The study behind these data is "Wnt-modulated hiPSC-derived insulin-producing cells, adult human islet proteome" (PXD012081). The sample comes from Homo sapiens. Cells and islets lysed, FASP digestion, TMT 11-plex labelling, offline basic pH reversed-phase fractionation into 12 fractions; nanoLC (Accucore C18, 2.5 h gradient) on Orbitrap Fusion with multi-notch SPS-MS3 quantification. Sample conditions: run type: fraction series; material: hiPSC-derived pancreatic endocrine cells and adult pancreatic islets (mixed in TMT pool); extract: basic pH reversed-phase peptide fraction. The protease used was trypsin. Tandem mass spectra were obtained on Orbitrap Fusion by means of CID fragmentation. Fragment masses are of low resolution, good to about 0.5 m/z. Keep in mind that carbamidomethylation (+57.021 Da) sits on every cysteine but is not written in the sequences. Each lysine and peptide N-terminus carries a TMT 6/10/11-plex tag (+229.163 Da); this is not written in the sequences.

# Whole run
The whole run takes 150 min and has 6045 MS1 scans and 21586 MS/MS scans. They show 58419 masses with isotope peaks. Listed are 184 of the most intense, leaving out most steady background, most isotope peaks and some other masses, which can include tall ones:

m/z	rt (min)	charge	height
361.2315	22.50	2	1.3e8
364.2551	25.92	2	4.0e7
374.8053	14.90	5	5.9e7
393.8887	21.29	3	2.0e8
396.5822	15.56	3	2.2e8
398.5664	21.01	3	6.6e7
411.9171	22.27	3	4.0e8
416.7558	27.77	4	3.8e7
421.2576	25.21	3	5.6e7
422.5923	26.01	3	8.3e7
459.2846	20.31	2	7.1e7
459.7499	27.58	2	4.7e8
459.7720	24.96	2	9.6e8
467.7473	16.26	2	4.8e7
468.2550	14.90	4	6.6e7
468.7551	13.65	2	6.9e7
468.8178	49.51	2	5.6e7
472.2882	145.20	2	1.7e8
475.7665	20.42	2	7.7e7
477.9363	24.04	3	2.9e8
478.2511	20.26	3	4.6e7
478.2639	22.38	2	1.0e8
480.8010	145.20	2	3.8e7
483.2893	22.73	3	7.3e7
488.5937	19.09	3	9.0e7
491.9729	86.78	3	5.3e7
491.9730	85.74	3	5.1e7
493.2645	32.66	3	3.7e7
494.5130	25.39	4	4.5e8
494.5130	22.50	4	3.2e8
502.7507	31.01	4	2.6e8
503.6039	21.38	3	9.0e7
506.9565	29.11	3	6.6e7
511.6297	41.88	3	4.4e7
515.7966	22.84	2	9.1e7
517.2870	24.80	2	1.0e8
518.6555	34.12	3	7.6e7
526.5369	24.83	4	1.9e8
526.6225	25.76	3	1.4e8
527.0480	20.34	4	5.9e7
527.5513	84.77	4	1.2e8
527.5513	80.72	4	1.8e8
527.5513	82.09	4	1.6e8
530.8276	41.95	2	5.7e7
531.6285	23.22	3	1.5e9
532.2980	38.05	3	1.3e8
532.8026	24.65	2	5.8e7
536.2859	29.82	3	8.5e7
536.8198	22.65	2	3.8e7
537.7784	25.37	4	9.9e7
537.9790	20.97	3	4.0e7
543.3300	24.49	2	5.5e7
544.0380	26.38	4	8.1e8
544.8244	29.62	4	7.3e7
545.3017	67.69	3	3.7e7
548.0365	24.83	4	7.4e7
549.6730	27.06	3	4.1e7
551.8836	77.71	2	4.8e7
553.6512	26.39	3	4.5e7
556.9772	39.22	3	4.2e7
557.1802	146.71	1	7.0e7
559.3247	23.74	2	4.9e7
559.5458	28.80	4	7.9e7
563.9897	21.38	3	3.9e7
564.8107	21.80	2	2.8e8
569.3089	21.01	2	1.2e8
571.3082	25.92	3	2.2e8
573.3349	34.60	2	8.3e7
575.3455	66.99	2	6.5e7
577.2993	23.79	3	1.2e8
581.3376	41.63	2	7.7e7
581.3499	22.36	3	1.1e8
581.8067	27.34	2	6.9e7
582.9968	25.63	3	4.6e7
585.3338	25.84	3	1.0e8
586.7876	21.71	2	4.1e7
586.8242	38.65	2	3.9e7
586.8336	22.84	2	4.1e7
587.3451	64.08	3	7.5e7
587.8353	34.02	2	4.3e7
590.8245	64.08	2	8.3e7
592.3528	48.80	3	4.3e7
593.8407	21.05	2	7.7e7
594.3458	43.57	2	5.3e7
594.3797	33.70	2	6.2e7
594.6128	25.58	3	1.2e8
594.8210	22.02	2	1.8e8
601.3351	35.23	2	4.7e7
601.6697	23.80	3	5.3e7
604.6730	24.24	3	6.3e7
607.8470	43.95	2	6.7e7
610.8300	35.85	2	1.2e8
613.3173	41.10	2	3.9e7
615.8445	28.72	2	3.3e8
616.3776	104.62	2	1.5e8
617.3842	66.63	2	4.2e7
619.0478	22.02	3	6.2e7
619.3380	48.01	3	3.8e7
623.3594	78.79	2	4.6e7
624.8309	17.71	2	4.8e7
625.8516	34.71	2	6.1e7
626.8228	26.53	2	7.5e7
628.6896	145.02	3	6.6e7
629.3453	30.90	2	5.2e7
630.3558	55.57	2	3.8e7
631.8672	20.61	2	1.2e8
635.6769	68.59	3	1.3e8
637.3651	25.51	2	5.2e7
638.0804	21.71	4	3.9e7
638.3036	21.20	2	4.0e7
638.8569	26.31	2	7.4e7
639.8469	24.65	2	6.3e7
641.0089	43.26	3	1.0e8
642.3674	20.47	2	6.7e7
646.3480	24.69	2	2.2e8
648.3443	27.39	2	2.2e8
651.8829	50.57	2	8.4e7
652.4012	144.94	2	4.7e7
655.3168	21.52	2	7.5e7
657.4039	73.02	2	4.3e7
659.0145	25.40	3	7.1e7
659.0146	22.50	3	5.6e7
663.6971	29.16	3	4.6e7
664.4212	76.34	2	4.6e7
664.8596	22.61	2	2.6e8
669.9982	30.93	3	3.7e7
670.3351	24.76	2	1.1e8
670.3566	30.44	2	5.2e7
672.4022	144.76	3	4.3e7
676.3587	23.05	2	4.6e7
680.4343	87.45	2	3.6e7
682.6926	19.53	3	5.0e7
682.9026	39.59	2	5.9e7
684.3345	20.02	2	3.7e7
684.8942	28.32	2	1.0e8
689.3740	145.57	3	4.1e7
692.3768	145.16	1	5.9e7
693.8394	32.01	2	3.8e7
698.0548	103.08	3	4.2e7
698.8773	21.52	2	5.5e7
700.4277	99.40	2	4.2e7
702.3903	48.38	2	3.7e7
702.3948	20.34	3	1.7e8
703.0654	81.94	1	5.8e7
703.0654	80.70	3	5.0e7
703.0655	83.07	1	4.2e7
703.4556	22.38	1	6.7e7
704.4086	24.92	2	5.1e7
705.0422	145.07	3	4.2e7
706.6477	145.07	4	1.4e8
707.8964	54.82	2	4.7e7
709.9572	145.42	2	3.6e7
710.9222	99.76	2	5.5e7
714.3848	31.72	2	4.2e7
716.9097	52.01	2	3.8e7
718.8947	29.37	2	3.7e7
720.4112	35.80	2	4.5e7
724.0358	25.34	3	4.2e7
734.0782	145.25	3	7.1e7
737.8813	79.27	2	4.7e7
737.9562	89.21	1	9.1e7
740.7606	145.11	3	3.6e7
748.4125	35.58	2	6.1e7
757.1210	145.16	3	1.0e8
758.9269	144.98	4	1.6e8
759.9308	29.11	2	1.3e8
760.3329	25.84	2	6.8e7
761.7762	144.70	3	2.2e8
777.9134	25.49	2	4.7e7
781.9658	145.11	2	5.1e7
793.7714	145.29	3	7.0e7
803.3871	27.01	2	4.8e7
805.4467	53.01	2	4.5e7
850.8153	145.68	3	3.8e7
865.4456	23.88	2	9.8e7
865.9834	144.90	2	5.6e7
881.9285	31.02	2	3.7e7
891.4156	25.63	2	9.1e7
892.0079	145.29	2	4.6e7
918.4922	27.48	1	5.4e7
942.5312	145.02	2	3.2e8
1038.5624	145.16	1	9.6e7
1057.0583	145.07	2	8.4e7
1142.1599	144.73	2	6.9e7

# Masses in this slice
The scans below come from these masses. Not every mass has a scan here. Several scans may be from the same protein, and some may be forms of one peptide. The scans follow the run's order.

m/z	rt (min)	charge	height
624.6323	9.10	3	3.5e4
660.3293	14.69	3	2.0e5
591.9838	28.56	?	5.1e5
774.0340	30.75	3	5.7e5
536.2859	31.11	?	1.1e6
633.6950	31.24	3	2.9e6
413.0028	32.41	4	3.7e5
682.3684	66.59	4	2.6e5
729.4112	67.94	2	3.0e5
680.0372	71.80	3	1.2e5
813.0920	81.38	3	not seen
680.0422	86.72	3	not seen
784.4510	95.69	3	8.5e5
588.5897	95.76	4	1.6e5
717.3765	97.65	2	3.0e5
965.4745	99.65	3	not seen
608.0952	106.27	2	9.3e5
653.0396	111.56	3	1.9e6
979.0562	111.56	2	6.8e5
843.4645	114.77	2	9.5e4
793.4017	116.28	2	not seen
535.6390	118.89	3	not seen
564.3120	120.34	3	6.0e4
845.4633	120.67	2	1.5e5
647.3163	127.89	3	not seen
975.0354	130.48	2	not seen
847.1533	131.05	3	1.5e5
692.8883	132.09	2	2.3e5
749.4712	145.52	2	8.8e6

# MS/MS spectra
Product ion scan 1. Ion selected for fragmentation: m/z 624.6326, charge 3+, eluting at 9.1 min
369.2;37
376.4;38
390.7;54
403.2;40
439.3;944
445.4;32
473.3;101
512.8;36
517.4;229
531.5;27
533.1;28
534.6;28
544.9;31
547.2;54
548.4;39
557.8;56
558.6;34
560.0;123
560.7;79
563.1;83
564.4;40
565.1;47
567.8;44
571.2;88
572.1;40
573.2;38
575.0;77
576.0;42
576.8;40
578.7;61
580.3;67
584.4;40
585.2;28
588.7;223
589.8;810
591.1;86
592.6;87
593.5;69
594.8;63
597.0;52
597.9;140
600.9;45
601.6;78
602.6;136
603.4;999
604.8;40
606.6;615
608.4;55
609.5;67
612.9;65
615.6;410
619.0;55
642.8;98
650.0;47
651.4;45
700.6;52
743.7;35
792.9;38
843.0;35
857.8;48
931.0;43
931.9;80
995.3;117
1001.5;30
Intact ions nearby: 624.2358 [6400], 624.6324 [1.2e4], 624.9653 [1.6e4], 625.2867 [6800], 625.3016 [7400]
Interpretation: RSECN[+0.9840]M[+15.9949]CNTPK (prob. 98%)
From: Zinc finger Ran-binding domain-containing protein 2 (ZRANB2, O95218)
Annotation:
- y1, 376.4
- b5^2, 439.3
- a2, 445.4
- y2 or b2, 473.3
- b7^2, 592.6
- b3, 602.6
- y6, 995.3

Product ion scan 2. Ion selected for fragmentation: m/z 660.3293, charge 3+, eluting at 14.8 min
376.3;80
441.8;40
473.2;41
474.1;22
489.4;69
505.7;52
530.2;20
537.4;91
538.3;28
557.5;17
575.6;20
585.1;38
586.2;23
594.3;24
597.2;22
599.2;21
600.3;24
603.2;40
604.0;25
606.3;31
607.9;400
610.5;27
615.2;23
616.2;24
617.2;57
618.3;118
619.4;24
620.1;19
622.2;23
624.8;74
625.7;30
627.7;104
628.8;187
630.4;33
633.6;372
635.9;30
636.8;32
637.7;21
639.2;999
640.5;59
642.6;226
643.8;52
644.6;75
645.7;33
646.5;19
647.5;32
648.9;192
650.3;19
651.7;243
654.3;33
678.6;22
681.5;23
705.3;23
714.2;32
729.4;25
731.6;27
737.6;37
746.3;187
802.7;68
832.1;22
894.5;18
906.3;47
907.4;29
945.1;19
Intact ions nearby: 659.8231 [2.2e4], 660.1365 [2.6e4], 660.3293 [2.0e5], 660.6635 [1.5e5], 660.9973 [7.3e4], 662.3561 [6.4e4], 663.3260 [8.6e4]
Interpretation: M[+15.9949]ETSHNQCQELK (prob. 99%)
From: CAP-Gly domain-containing linker protein 1 (CLIP1, P30622)
Annotation:
- y2, 489.4
- b7^2, 537.4
- y3, 618.3
- y3 isotope, 619.4
- y4 or b10^2, 746.3

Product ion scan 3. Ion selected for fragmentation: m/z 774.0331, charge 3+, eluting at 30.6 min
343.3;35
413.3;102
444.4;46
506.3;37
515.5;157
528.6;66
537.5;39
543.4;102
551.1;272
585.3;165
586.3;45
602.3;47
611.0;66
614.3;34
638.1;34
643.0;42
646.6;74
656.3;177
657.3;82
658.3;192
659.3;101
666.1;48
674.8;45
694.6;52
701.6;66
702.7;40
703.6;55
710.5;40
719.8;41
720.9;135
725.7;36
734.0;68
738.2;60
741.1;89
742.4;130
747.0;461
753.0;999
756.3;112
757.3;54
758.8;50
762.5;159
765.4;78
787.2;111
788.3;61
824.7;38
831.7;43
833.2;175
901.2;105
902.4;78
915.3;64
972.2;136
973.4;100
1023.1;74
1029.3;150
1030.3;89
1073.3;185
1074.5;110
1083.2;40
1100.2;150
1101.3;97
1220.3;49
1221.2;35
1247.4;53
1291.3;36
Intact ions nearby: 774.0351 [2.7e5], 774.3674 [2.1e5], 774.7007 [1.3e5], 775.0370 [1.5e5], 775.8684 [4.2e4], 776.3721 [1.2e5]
Interpretation: LTVDDQQAM[+15.9949]TGQMAGDHTR (prob. 99%)
From: Neurexin-1 (NRXN1, Q9ULB1)
Annotation:
- b1, 343.3
- y3, 413.3
- b3, 543.4
- y5, 585.3
- y5 isotope, 586.3
- y6-H2O, 638.1
- y6, 656.3
- y6 isotope, 657.3
- b4, 658.3
- b4 isotope, 659.3
- b10^2, 674.8
- y13^2, 710.5
- y7, 787.2
- y7 isotope, 788.3
- y15^2, 831.7
- b13^2, 833.2
- b6, 901.2
- b6 isotope, 902.4
- y8, 915.3
- y9, 972.2
- y9 isotope, 973.4
- b17^2, 1023.1
- b7, 1029.3
- b7 isotope, 1030.3
- y10 or b18^2, 1073.3
- b8, 1100.2
- b8 isotope, 1101.3
- y11, 1220.3
- y11 isotope, 1221.2
- b9, 1247.4
- y12, 1291.3

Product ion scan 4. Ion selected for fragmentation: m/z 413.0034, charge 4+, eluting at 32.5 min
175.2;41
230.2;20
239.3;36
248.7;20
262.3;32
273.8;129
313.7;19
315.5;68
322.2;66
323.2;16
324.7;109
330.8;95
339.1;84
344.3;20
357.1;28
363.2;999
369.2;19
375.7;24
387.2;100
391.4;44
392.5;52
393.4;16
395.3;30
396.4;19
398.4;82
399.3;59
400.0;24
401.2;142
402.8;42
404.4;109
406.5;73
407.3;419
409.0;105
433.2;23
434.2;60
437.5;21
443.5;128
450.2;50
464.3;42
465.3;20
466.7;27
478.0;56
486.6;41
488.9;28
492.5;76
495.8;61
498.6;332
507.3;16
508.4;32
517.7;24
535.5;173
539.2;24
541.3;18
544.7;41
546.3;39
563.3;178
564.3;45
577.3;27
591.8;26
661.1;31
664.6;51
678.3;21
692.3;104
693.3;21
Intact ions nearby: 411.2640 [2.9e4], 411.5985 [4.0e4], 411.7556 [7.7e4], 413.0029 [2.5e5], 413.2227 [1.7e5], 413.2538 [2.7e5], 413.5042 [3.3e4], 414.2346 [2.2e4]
Interpretation: RKVEDLQFR (prob. 98%)
From: CAP-Gly domain-containing linker protein 1 (CLIP1, P30622) (or a close relative)
Annotation:
- y1, 175.2
- y2, 322.2
- b4^3, 324.7
- y5-H2O^2, 330.8
- b5^3, 363.2
- y6^2, 404.4
- b7^3, 443.5
- y3, 450.2
- y4, 563.3
- y4 isotope, 564.3

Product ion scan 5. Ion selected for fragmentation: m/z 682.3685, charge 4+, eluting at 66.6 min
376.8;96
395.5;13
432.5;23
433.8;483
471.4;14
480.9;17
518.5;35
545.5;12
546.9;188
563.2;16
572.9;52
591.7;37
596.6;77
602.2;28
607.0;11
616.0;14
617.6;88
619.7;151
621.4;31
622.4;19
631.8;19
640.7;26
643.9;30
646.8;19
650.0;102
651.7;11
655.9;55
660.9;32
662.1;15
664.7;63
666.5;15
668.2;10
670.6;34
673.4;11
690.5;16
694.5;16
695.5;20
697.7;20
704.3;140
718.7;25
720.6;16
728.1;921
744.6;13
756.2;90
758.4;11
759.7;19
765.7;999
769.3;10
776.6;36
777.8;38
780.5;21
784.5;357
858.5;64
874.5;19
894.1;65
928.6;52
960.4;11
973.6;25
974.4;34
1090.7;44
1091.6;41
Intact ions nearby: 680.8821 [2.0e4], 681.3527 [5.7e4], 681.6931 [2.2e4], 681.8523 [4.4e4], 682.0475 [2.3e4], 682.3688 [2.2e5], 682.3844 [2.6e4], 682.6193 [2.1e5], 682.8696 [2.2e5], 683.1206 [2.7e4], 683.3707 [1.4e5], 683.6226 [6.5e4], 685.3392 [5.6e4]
Interpretation: KDHGDVSNQLYACYAIGK (prob. 95%)
From: V-type proton ATPase subunit B, kidney isoform (ATP6V1B1, P15313)
Annotation:
- b6-H2O^2, 546.9
- y4, 617.6
- b13^3, 650.0
- b14^3, 704.3
- b15^3, 728.1
- y11^2 or b16^3, 765.7
- y5, 780.5
- b17^3, 784.5
- b12^2, 894.1

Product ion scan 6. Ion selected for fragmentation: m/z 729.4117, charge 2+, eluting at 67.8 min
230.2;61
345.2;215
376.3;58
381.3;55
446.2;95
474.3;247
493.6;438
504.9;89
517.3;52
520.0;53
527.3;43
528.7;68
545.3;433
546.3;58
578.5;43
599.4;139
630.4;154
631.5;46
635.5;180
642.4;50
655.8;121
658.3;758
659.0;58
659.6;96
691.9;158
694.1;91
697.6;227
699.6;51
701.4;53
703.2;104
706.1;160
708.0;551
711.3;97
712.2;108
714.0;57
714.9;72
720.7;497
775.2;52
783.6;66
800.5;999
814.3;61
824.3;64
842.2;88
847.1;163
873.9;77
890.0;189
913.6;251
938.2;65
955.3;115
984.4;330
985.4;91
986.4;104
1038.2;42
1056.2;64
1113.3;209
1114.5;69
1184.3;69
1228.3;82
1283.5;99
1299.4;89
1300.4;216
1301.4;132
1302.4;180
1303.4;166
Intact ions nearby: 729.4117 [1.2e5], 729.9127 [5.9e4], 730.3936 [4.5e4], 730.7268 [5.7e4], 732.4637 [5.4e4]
Interpretation: DEALPSLTQVR (prob. 99%)
From: DNA excision repair protein ERCC-5 (ERCC5, P28715)
Annotation:
- b1, 345.2
- a2, 446.2
- b2, 474.3
- a3, 517.3
- b3-H2O, 527.3
- b3, 545.3
- b3 isotope, 546.3
- y5-NH3, 599.4
- a4, 630.4
- b4, 658.3
- p-H2O^2, 720.7
- y7, 800.5
- b6-H2O, 824.3
- y8, 913.6

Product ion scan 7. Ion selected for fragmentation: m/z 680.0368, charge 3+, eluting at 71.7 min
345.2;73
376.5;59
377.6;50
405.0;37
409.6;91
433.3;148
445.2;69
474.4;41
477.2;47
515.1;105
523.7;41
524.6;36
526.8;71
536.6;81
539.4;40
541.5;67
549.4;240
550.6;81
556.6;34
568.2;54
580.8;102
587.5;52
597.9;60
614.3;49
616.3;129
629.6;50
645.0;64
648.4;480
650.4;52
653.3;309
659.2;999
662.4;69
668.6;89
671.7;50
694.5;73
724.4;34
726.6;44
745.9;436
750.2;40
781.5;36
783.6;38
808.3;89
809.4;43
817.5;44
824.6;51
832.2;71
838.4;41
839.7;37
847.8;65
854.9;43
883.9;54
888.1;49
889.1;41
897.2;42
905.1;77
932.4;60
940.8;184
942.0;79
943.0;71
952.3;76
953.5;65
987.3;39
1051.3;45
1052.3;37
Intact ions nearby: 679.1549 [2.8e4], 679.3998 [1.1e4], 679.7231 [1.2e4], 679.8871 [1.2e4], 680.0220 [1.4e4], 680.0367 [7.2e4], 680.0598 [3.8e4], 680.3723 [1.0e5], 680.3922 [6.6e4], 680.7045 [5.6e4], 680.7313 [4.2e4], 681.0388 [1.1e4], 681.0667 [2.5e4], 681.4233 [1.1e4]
Interpretation: TPLM[+15.9949]EAVVNNHLEVAR (prob. 90%)
From: Histone-lysine N-methyltransferase EHMT2 (EHMT2, Q96KQ7)
Annotation:
- y3, 345.2
- y4, 474.4
- b3, 541.5
- y6, 724.4
- b5, 817.5

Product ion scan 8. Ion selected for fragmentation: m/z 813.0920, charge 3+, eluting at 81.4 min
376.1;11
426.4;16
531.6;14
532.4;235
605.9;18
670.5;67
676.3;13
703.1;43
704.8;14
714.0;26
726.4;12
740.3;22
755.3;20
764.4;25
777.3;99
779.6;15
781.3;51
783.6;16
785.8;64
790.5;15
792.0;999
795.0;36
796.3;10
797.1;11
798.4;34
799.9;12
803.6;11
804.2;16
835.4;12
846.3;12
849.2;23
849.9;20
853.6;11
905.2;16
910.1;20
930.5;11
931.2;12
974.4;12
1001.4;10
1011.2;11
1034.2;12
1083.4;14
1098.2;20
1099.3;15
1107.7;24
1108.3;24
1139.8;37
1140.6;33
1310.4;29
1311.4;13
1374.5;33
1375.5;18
Interpretation: YKTPDFESTGLYSAM[+15.9949]PR (prob. 90%)
From: Glycine amidinotransferase, mitochondrial (GATM, P50440)
Annotation:
- b5^2, 532.4
- b7^2, 670.5
- b8^2, 714.0
- y6, 740.3
- b9^2, 764.4
- b11^2, 849.2
- y10, 1098.2
- y10 isotope, 1099.3
- y12, 1374.5
- y12 isotope, 1375.5

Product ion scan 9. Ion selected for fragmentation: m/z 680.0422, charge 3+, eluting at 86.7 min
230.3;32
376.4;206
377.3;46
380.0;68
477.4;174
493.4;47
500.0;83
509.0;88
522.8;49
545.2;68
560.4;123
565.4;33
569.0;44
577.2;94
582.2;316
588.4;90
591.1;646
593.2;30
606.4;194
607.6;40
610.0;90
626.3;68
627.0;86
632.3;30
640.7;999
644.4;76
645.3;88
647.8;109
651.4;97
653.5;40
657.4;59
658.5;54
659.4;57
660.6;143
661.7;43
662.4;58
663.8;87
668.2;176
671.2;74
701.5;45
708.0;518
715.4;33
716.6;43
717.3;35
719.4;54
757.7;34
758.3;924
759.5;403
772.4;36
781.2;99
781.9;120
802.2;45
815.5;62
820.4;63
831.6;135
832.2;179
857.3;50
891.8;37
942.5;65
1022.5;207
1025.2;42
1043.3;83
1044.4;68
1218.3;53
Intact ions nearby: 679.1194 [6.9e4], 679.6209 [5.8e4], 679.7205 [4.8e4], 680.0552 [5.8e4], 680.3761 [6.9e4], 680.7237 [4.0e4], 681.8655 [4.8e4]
Interpretation: AVAGEYSDPVTLETK (prob. 90%)
From: FSD1-like protein (FSD1L, Q9BXM9)
Annotation:
- y1, 376.4
- y1 isotope, 377.3
- y2, 477.4
- y7-H2O^2, 500.0
- y7^2, 509.0
- b9^2, 560.4
- y3-H2O, 588.4
- y3, 606.4
- y3 isotope, 607.6
- y9^2 or b10^2, 610.0
- b11-H2O^2, 651.4
- b5, 657.4
- b11^2, 660.6
- y4-H2O, 701.5
- b12-H2O^2, 708.0
- y4, 719.4
- b13^2, 781.9
- b14^2, 832.2
- b8, 1022.5

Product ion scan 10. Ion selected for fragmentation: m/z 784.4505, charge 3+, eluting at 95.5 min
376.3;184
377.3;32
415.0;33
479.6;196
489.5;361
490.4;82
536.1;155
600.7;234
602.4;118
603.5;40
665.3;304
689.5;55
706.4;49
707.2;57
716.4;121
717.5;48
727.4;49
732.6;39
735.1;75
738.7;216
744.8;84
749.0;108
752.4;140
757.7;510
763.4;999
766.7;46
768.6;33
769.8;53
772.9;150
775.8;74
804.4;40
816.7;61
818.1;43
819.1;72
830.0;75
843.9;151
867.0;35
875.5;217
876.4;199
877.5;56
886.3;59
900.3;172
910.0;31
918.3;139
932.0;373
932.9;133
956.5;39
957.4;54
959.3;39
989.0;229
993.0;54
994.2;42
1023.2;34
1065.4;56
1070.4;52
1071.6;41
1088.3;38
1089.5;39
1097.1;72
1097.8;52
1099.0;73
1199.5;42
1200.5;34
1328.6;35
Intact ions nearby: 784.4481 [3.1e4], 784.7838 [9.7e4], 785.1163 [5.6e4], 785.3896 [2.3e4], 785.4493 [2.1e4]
Interpretation: KAVAEIEEM[+15.9949]CNILK (prob. 99%)
From: Glycine amidinotransferase, mitochondrial (GATM, P50440)
Annotation:
- y1, 376.3
- y1 isotope, 377.3
- b4^2, 415.0
- b5^2, 479.6
- y2, 489.5
- y2 isotope, 490.4
- b6^2, 536.1
- b7^2, 600.7
- y3, 602.4
- y3 isotope, 603.5
- b8^2, 665.3
- y4, 716.4
- y4 isotope, 717.5
- b9^2, 738.7
- b3, 757.7
- b11^2, 875.5
- b12^2, 932.0
- b13^2, 989.0

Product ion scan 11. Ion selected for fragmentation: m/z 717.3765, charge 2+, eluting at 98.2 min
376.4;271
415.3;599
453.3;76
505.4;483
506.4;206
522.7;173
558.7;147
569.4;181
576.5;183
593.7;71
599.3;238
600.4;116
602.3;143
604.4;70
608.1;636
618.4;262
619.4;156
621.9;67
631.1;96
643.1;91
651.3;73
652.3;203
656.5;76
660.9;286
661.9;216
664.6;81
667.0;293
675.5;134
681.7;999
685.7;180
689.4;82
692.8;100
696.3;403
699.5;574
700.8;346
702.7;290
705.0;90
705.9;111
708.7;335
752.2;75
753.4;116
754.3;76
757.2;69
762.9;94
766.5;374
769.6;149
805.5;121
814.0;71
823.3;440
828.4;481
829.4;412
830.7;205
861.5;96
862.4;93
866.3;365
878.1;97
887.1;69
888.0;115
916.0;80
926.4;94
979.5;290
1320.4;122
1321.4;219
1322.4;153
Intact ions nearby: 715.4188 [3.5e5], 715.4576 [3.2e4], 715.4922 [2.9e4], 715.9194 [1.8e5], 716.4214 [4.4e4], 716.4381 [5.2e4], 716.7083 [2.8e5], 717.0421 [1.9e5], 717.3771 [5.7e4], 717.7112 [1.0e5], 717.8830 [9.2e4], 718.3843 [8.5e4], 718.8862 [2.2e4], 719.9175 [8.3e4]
Interpretation: none found

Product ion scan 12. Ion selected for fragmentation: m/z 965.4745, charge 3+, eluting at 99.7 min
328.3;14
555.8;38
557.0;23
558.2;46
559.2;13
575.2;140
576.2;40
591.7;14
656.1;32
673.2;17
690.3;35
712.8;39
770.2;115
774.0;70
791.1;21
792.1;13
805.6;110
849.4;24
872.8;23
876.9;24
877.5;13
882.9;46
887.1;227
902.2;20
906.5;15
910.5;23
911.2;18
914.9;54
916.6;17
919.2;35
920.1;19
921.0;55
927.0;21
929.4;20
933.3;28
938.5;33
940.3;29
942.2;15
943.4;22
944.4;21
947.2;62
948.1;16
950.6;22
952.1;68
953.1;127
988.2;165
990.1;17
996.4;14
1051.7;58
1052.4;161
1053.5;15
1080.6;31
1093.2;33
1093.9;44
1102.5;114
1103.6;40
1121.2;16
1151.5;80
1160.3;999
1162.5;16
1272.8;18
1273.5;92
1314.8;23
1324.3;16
Interpretation: no reliable match

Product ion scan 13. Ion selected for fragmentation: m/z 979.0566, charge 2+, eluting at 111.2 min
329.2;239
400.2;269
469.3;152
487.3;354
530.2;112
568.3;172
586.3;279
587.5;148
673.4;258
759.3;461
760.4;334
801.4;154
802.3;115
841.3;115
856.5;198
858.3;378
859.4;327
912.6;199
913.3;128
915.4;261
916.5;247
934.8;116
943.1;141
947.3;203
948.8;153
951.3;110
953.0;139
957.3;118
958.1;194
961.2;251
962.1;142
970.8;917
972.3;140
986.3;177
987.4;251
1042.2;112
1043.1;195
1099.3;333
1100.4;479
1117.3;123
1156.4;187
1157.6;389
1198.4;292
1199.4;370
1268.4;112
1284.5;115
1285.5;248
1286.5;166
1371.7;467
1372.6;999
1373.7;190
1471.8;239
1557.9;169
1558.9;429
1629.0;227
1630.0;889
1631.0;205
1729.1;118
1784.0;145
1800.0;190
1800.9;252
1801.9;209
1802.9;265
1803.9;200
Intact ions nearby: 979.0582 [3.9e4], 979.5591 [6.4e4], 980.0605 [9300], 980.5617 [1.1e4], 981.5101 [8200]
Interpretation: VASVSQNAIVSAAGNIAR (prob. 99%)
From: Nuclear pore complex protein Nup155 (NUP155, O75694)
Annotation:
- b1, 329.2
- b2, 400.2
- b3-H2O, 469.3
- b3, 487.3
- y5, 530.2
- b4-H2O, 568.3
- b4, 586.3
- b5, 673.4
- y8, 759.3
- b6, 801.4
- y9-NH3, 841.3
- y9, 858.3
- b7, 915.4
- p-NH3^2, 970.8
- b8, 986.3
- b9, 1099.3
- y12, 1156.4
- b10, 1198.4
- y13, 1284.5
- b11, 1285.5
- b11 isotope, 1286.5
- y14, 1371.7
- y16, 1557.9
- y17, 1629.0

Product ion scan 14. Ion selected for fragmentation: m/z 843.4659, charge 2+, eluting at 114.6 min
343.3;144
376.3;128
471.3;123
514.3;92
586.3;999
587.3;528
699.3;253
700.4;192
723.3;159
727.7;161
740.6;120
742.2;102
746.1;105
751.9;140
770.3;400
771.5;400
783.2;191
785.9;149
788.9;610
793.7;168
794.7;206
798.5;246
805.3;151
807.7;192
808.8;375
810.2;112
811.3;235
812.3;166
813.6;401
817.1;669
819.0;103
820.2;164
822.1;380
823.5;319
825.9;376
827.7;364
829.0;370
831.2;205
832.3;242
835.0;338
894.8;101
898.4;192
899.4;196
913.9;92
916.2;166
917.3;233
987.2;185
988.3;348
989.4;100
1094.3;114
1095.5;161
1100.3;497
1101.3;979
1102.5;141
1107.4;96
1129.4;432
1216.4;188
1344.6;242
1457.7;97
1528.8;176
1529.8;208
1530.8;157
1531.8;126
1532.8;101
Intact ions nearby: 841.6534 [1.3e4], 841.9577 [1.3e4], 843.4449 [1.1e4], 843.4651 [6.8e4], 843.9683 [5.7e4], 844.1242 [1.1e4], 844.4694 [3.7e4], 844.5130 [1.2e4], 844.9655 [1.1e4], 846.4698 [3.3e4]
Interpretation: LQDLAAGPVGSLCR (prob. 98%)
From: Protein NCBP2AS2 (NCBP2AS2, Q69YL0)
Annotation:
- b1, 343.3
- b2, 471.3
- b3, 586.3
- b4, 699.3
- b5, 770.3
- b6-H2O, 823.5
- b7, 898.4
- y9-NH3, 899.4
- y9, 916.2
- y10, 987.2
- y11, 1100.3

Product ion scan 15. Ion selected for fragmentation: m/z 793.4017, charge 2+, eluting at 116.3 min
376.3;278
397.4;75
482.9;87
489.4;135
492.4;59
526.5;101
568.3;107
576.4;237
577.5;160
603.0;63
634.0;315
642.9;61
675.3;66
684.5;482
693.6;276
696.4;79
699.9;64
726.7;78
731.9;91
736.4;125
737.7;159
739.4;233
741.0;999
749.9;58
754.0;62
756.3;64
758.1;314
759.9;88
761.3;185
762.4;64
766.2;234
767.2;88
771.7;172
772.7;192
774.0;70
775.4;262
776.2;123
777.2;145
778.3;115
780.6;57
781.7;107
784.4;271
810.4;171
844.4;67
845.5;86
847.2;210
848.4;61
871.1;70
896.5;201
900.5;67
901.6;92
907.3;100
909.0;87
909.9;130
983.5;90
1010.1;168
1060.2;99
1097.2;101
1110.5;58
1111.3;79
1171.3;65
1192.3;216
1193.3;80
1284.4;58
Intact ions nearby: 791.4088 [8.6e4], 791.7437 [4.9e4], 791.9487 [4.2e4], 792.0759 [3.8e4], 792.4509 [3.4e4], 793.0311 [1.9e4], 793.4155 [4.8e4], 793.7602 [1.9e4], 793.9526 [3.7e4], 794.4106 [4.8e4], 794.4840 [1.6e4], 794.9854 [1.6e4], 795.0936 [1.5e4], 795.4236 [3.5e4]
Interpretation: unidentified

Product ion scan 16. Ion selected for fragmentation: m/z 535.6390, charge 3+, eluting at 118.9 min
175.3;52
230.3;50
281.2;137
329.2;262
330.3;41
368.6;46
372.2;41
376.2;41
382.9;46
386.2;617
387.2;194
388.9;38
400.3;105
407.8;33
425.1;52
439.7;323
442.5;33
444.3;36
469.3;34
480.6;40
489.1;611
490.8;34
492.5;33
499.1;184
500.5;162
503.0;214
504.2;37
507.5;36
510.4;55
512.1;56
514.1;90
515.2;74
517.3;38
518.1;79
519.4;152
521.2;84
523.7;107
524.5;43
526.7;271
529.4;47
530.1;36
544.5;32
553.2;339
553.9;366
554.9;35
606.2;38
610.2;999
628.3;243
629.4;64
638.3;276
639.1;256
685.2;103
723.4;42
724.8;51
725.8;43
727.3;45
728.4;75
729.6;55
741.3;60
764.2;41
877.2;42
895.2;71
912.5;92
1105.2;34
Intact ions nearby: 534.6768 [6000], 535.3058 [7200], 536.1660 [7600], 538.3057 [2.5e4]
Interpretation: STAFQLVELGPGR as its M+1 isotope (prob. 99%)
From: Protein arginine methyltransferase NDUFAF7, mitochondrial (NDUFAF7, Q7L592)
Annotation:
- y1, 175.3
- y3, 329.2
- y4, 386.2
- y4 isotope, 387.2
- b2-H2O, 400.3
- b6^2, 439.7
- b3 or b7^2, 489.1
- y5, 499.1
- b8^2, 553.2
- b9^2, 610.2
- y6, 628.3
- b10^2, 638.3
- y7, 727.3

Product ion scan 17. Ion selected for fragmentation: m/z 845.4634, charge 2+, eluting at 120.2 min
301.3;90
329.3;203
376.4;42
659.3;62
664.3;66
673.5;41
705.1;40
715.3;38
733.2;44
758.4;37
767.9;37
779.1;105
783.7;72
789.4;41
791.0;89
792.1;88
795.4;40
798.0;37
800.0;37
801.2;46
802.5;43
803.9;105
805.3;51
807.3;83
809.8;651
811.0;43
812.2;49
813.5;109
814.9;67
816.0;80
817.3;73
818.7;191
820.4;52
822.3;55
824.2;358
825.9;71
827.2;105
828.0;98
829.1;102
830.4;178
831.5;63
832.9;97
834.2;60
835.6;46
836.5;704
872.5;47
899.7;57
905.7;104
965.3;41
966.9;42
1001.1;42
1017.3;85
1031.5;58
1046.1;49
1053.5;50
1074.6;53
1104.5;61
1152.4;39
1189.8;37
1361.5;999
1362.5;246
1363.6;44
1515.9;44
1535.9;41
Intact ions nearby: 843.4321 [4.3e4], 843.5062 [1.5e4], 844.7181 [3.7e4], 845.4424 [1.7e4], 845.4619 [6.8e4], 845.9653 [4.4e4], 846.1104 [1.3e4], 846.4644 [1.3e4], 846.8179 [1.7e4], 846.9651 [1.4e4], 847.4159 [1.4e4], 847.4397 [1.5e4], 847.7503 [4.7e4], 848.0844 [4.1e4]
Interpretation: VPCSPLAVVAYER (prob. 99%)
From: Protein GREB1 (GREB1, Q4ZG55)
Annotation:
- a1, 301.3
- b1, 329.3
- y7-H2O, 789.4
- y7, 807.3
- p-H2O^2, 836.5
- y9, 1017.3
- b8, 1053.5
- y10, 1104.5
- b9, 1152.4
- y12, 1361.5
- y12 isotope, 1362.5
- b12, 1515.9

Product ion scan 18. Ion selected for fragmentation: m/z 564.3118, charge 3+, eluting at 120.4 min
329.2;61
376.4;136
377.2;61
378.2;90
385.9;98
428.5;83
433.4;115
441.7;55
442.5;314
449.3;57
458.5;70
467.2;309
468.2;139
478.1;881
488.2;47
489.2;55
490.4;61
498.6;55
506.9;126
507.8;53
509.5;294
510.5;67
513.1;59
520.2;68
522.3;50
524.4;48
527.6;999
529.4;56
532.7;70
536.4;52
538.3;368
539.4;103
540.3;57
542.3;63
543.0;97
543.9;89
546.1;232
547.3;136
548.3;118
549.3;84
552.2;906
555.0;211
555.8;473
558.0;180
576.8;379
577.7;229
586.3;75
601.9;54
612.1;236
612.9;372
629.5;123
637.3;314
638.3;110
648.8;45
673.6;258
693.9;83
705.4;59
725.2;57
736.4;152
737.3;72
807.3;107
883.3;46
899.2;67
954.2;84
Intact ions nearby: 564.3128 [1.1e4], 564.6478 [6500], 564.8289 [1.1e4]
Interpretation: VPCSPLAVVAYER as its M+1 isotope (prob. 99%)
From: Protein GREB1 (GREB1, Q4ZG55)
Annotation:
- b1, 329.2
- b5^2, 385.9
- b6-H2O^2, 433.4
- b6^2, 442.5
- y3-H2O, 449.3
- y3, 467.2
- b7^2, 478.1
- y9^2, 509.5
- y4-H2O, 520.2
- b8^2, 527.6
- y4, 538.3
- y4 isotope, 539.4
- p-H2O^3, 558.0
- b9^2, 576.8
- b3, 586.3
- y5, 637.3
- y5 isotope, 638.3
- b11^2, 693.9
- y6, 736.4
- y6 isotope, 737.3

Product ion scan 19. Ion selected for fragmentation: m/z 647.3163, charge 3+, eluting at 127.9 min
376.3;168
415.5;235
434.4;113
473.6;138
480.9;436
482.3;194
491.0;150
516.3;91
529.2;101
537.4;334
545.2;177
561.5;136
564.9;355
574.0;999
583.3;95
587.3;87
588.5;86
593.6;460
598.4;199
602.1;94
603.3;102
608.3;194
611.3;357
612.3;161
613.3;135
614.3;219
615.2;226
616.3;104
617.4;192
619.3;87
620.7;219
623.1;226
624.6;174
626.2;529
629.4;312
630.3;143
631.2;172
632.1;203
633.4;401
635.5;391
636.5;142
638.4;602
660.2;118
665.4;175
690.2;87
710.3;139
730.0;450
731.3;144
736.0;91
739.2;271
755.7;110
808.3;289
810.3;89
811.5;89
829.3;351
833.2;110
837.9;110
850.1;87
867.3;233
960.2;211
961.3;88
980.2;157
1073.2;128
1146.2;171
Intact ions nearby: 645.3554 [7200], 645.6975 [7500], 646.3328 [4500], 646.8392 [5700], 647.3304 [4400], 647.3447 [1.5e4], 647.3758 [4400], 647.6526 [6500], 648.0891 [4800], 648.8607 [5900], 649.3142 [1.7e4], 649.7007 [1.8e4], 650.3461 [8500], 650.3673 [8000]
Interpretation: EAVNWMLQQECFR (prob. 99%)
From: E3 ubiquitin-protein ligase SHPRH (SHPRH, Q149N8)
Annotation:
- y6^2, 434.4
- b6^2, 480.9
- y7^2, 491.0
- b3, 529.2
- b7^2, 537.4
- y4, 611.3
- y4 isotope, 612.3
- b9^2, 665.4
- b10^2, 730.0
- y5, 739.2
- y11^2, 755.7
- b5, 829.3
- y6, 867.3
- y7, 980.2

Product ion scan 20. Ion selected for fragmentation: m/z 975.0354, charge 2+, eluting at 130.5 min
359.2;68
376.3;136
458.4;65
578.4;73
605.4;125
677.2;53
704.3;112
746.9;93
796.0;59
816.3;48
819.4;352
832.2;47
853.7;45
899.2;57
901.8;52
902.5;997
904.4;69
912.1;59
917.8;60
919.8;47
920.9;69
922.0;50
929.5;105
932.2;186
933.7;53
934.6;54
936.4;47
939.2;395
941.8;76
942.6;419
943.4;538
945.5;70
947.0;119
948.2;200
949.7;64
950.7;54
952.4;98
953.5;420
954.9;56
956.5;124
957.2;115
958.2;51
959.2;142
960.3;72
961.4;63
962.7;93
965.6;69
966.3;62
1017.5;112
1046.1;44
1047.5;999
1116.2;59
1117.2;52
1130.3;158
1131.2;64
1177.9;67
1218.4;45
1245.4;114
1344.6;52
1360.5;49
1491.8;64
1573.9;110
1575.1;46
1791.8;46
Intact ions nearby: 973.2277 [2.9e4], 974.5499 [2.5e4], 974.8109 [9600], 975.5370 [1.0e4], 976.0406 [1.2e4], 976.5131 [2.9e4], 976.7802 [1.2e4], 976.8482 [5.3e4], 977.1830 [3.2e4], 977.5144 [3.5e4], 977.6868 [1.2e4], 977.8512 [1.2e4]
Interpretation: EVFVDIDPQVSDK (prob. 99%)
From: Protein arginine methyltransferase NDUFAF7, mitochondrial (NDUFAF7, Q7L592)
Annotation:
- y1, 376.3
- b2, 458.4
- y3, 578.4
- b3, 605.4
- y4, 677.2
- b4, 704.3
- y11^2, 746.9
- y12^2, 796.0
- b5, 819.4
- y6, 902.5
- a6, 904.4
- b6, 932.2
- y7, 1017.5
- b7, 1047.5
- y8, 1130.3
- y8 isotope, 1131.2
- y9, 1245.4
- y10, 1344.6
- y11, 1491.8
- b12 or y12-NH3, 1573.9

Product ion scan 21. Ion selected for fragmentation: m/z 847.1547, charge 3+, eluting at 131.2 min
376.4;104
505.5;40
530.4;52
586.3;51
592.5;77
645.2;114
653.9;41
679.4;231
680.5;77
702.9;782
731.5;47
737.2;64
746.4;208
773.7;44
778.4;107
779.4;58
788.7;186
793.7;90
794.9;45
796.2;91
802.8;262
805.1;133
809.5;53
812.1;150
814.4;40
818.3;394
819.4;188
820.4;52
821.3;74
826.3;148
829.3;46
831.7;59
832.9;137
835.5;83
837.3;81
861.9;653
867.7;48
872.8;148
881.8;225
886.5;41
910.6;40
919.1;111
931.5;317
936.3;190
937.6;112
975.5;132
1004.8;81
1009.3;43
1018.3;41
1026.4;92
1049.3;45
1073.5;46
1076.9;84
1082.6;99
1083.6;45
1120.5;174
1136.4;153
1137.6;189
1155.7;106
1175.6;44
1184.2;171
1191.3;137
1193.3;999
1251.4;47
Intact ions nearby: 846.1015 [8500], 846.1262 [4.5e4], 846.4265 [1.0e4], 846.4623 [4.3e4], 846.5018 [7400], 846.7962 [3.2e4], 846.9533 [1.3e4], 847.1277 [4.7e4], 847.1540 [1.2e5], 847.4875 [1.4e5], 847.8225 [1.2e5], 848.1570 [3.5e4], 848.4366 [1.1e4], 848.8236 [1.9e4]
Interpretation: ASTTLDIKDSISAVSSEK (prob. 99%)
From: Microtubule-associated protein 1B (MAP1B, P46821)
Annotation:
- y1, 376.4
- y4, 679.4
- y4 isotope, 680.5
- b10^2, 746.4
- y5, 778.4
- y5 isotope, 779.4
- b11^2, 802.8
- y11^2, 805.1
- b6, 818.3
- b6 isotope, 819.4
- y12^2, 861.9
- b13^2, 881.8
- y13^2, 919.1
- b7, 931.5
- y7, 936.3
- y14^2, 975.5
- b16^2, 1018.3
- y15^2, 1026.4
- y8, 1049.3
- b17-H2O^2, 1073.5
- y16^2, 1076.9
- b17^2, 1082.6
- y17^2, 1120.5
- y9, 1136.4
- y10, 1251.4

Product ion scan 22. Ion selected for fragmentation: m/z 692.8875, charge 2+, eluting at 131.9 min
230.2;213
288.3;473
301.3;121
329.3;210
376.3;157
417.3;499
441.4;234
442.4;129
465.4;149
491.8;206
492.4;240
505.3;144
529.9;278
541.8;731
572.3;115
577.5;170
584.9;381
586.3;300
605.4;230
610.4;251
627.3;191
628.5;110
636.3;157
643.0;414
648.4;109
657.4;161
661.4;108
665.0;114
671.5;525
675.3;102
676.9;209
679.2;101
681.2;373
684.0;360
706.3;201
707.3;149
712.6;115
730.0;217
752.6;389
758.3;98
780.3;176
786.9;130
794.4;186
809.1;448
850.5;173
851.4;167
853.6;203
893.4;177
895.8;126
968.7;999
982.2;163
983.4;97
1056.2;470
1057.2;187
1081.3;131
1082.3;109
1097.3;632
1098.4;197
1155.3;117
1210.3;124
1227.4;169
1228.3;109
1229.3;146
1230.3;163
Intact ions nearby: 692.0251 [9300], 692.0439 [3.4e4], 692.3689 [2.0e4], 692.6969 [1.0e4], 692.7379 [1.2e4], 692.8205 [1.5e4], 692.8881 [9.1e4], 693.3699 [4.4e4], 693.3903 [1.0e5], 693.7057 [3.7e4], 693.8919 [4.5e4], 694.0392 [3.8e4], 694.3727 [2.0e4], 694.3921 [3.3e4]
Interpretation: VYLTFDELR (prob. 99%)
From: Semaphorin-3C (SEMA3C, Q99985)
Annotation:
- y2, 288.3
- a1, 301.3
- b1, 329.3
- y3, 417.3
- b2, 492.4
- a3, 577.5
- b3, 605.4
- y5-H2O, 661.4
- p-H2O^2, 684.0
- y6, 780.3
- b5, 853.6
- y7, 893.4
- b6, 968.7

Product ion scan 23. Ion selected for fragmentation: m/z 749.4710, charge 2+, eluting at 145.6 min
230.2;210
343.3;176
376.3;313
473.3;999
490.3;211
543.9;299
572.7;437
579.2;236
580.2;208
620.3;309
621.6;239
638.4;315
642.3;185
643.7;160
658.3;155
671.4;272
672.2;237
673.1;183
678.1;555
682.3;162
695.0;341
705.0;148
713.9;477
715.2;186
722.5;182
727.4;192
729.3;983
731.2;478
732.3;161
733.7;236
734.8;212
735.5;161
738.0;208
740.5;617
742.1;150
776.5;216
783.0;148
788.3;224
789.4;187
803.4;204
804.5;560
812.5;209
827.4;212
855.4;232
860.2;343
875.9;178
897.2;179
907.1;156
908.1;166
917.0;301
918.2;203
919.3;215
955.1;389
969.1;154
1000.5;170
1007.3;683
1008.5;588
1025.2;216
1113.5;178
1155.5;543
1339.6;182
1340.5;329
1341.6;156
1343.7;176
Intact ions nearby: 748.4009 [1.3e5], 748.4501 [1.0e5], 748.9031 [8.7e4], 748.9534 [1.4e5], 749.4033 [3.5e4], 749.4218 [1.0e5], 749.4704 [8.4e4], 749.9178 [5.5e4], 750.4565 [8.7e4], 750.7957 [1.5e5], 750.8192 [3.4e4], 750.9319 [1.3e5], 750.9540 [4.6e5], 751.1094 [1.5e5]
Interpretation: no reliable match

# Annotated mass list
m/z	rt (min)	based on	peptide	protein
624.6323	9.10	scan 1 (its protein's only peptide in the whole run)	RSECN[+0.9840]M[+15.9949]CNTPK	ZRANB2 (rests on one peptide)
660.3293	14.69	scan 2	M[+15.9949]ETSHNQCQELK	CLIP1
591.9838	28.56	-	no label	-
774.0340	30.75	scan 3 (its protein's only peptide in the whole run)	LTVDDQQAM[+15.9949]TGQMAGDHTR	NRXN1 (rests on one peptide)
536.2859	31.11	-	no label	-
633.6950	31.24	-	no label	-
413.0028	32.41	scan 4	RKVEDLQFR	CLIP1 (or a close relative)
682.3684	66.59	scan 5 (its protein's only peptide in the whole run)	KDHGDVSNQLYACYAIGK	ATP6V1B1 (rests on one peptide)
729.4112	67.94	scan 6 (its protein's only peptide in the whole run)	DEALPSLTQVR	ERCC5 (rests on one peptide)
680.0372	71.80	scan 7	TPLM[+15.9949]EAVVNNHLEVAR	EHMT2
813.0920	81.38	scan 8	YKTPDFESTGLYSAM[+15.9949]PR	GATM
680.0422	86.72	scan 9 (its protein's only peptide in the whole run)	AVAGEYSDPVTLETK	FSD1L (rests on one peptide)
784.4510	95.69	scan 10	KAVAEIEEM[+15.9949]CNILK	GATM
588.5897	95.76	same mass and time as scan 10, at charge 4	KAVAEIEEM[+15.9949]CNILK	GATM
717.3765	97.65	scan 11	no label	-
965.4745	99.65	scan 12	no label	-
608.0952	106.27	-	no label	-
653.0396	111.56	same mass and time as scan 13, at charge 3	VASVSQNAIVSAAGNIAR	NUP155
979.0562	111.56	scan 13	VASVSQNAIVSAAGNIAR	NUP155
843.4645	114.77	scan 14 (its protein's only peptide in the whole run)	LQDLAAGPVGSLCR	NCBP2AS2 (rests on one peptide)
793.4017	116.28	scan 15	no label	-
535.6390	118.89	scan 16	STAFQLVELGPGR as its M+1 isotope	NDUFAF7
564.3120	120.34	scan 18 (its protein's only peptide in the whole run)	VPCSPLAVVAYER as its M+1 isotope	GREB1 (rests on one peptide)
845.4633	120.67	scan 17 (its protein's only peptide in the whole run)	VPCSPLAVVAYER	GREB1 (rests on one peptide)
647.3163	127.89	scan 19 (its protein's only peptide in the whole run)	EAVNWMLQQECFR	SHPRH (rests on one peptide)
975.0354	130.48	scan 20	EVFVDIDPQVSDK	NDUFAF7
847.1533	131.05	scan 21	ASTTLDIKDSISAVSSEK	MAP1B
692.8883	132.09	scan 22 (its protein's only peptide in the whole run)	VYLTFDELR	SEMA3C (rests on one peptide)
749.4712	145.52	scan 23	no label	-

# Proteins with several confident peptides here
- Scans 2 and 4: 2 peptides of CAP-Gly domain-containing linker protein 1 (CLIP1, P30622). These scans cover residues 436-444 and 1015-1026 of its 1438 residues. 1 of the peptides could also come from a close relative.
- Scans 8 and 10: 2 peptides of Glycine amidinotransferase, mitochondrial (GATM, P50440). These scans cover residues 122-135 and 153-169 of its 423 residues.
- Scans 16 and 20: 2 peptides of Protein arginine methyltransferase NDUFAF7, mitochondrial (NDUFAF7, Q7L592). These scans cover residues 115-127 and 235-247 of its 441 residues.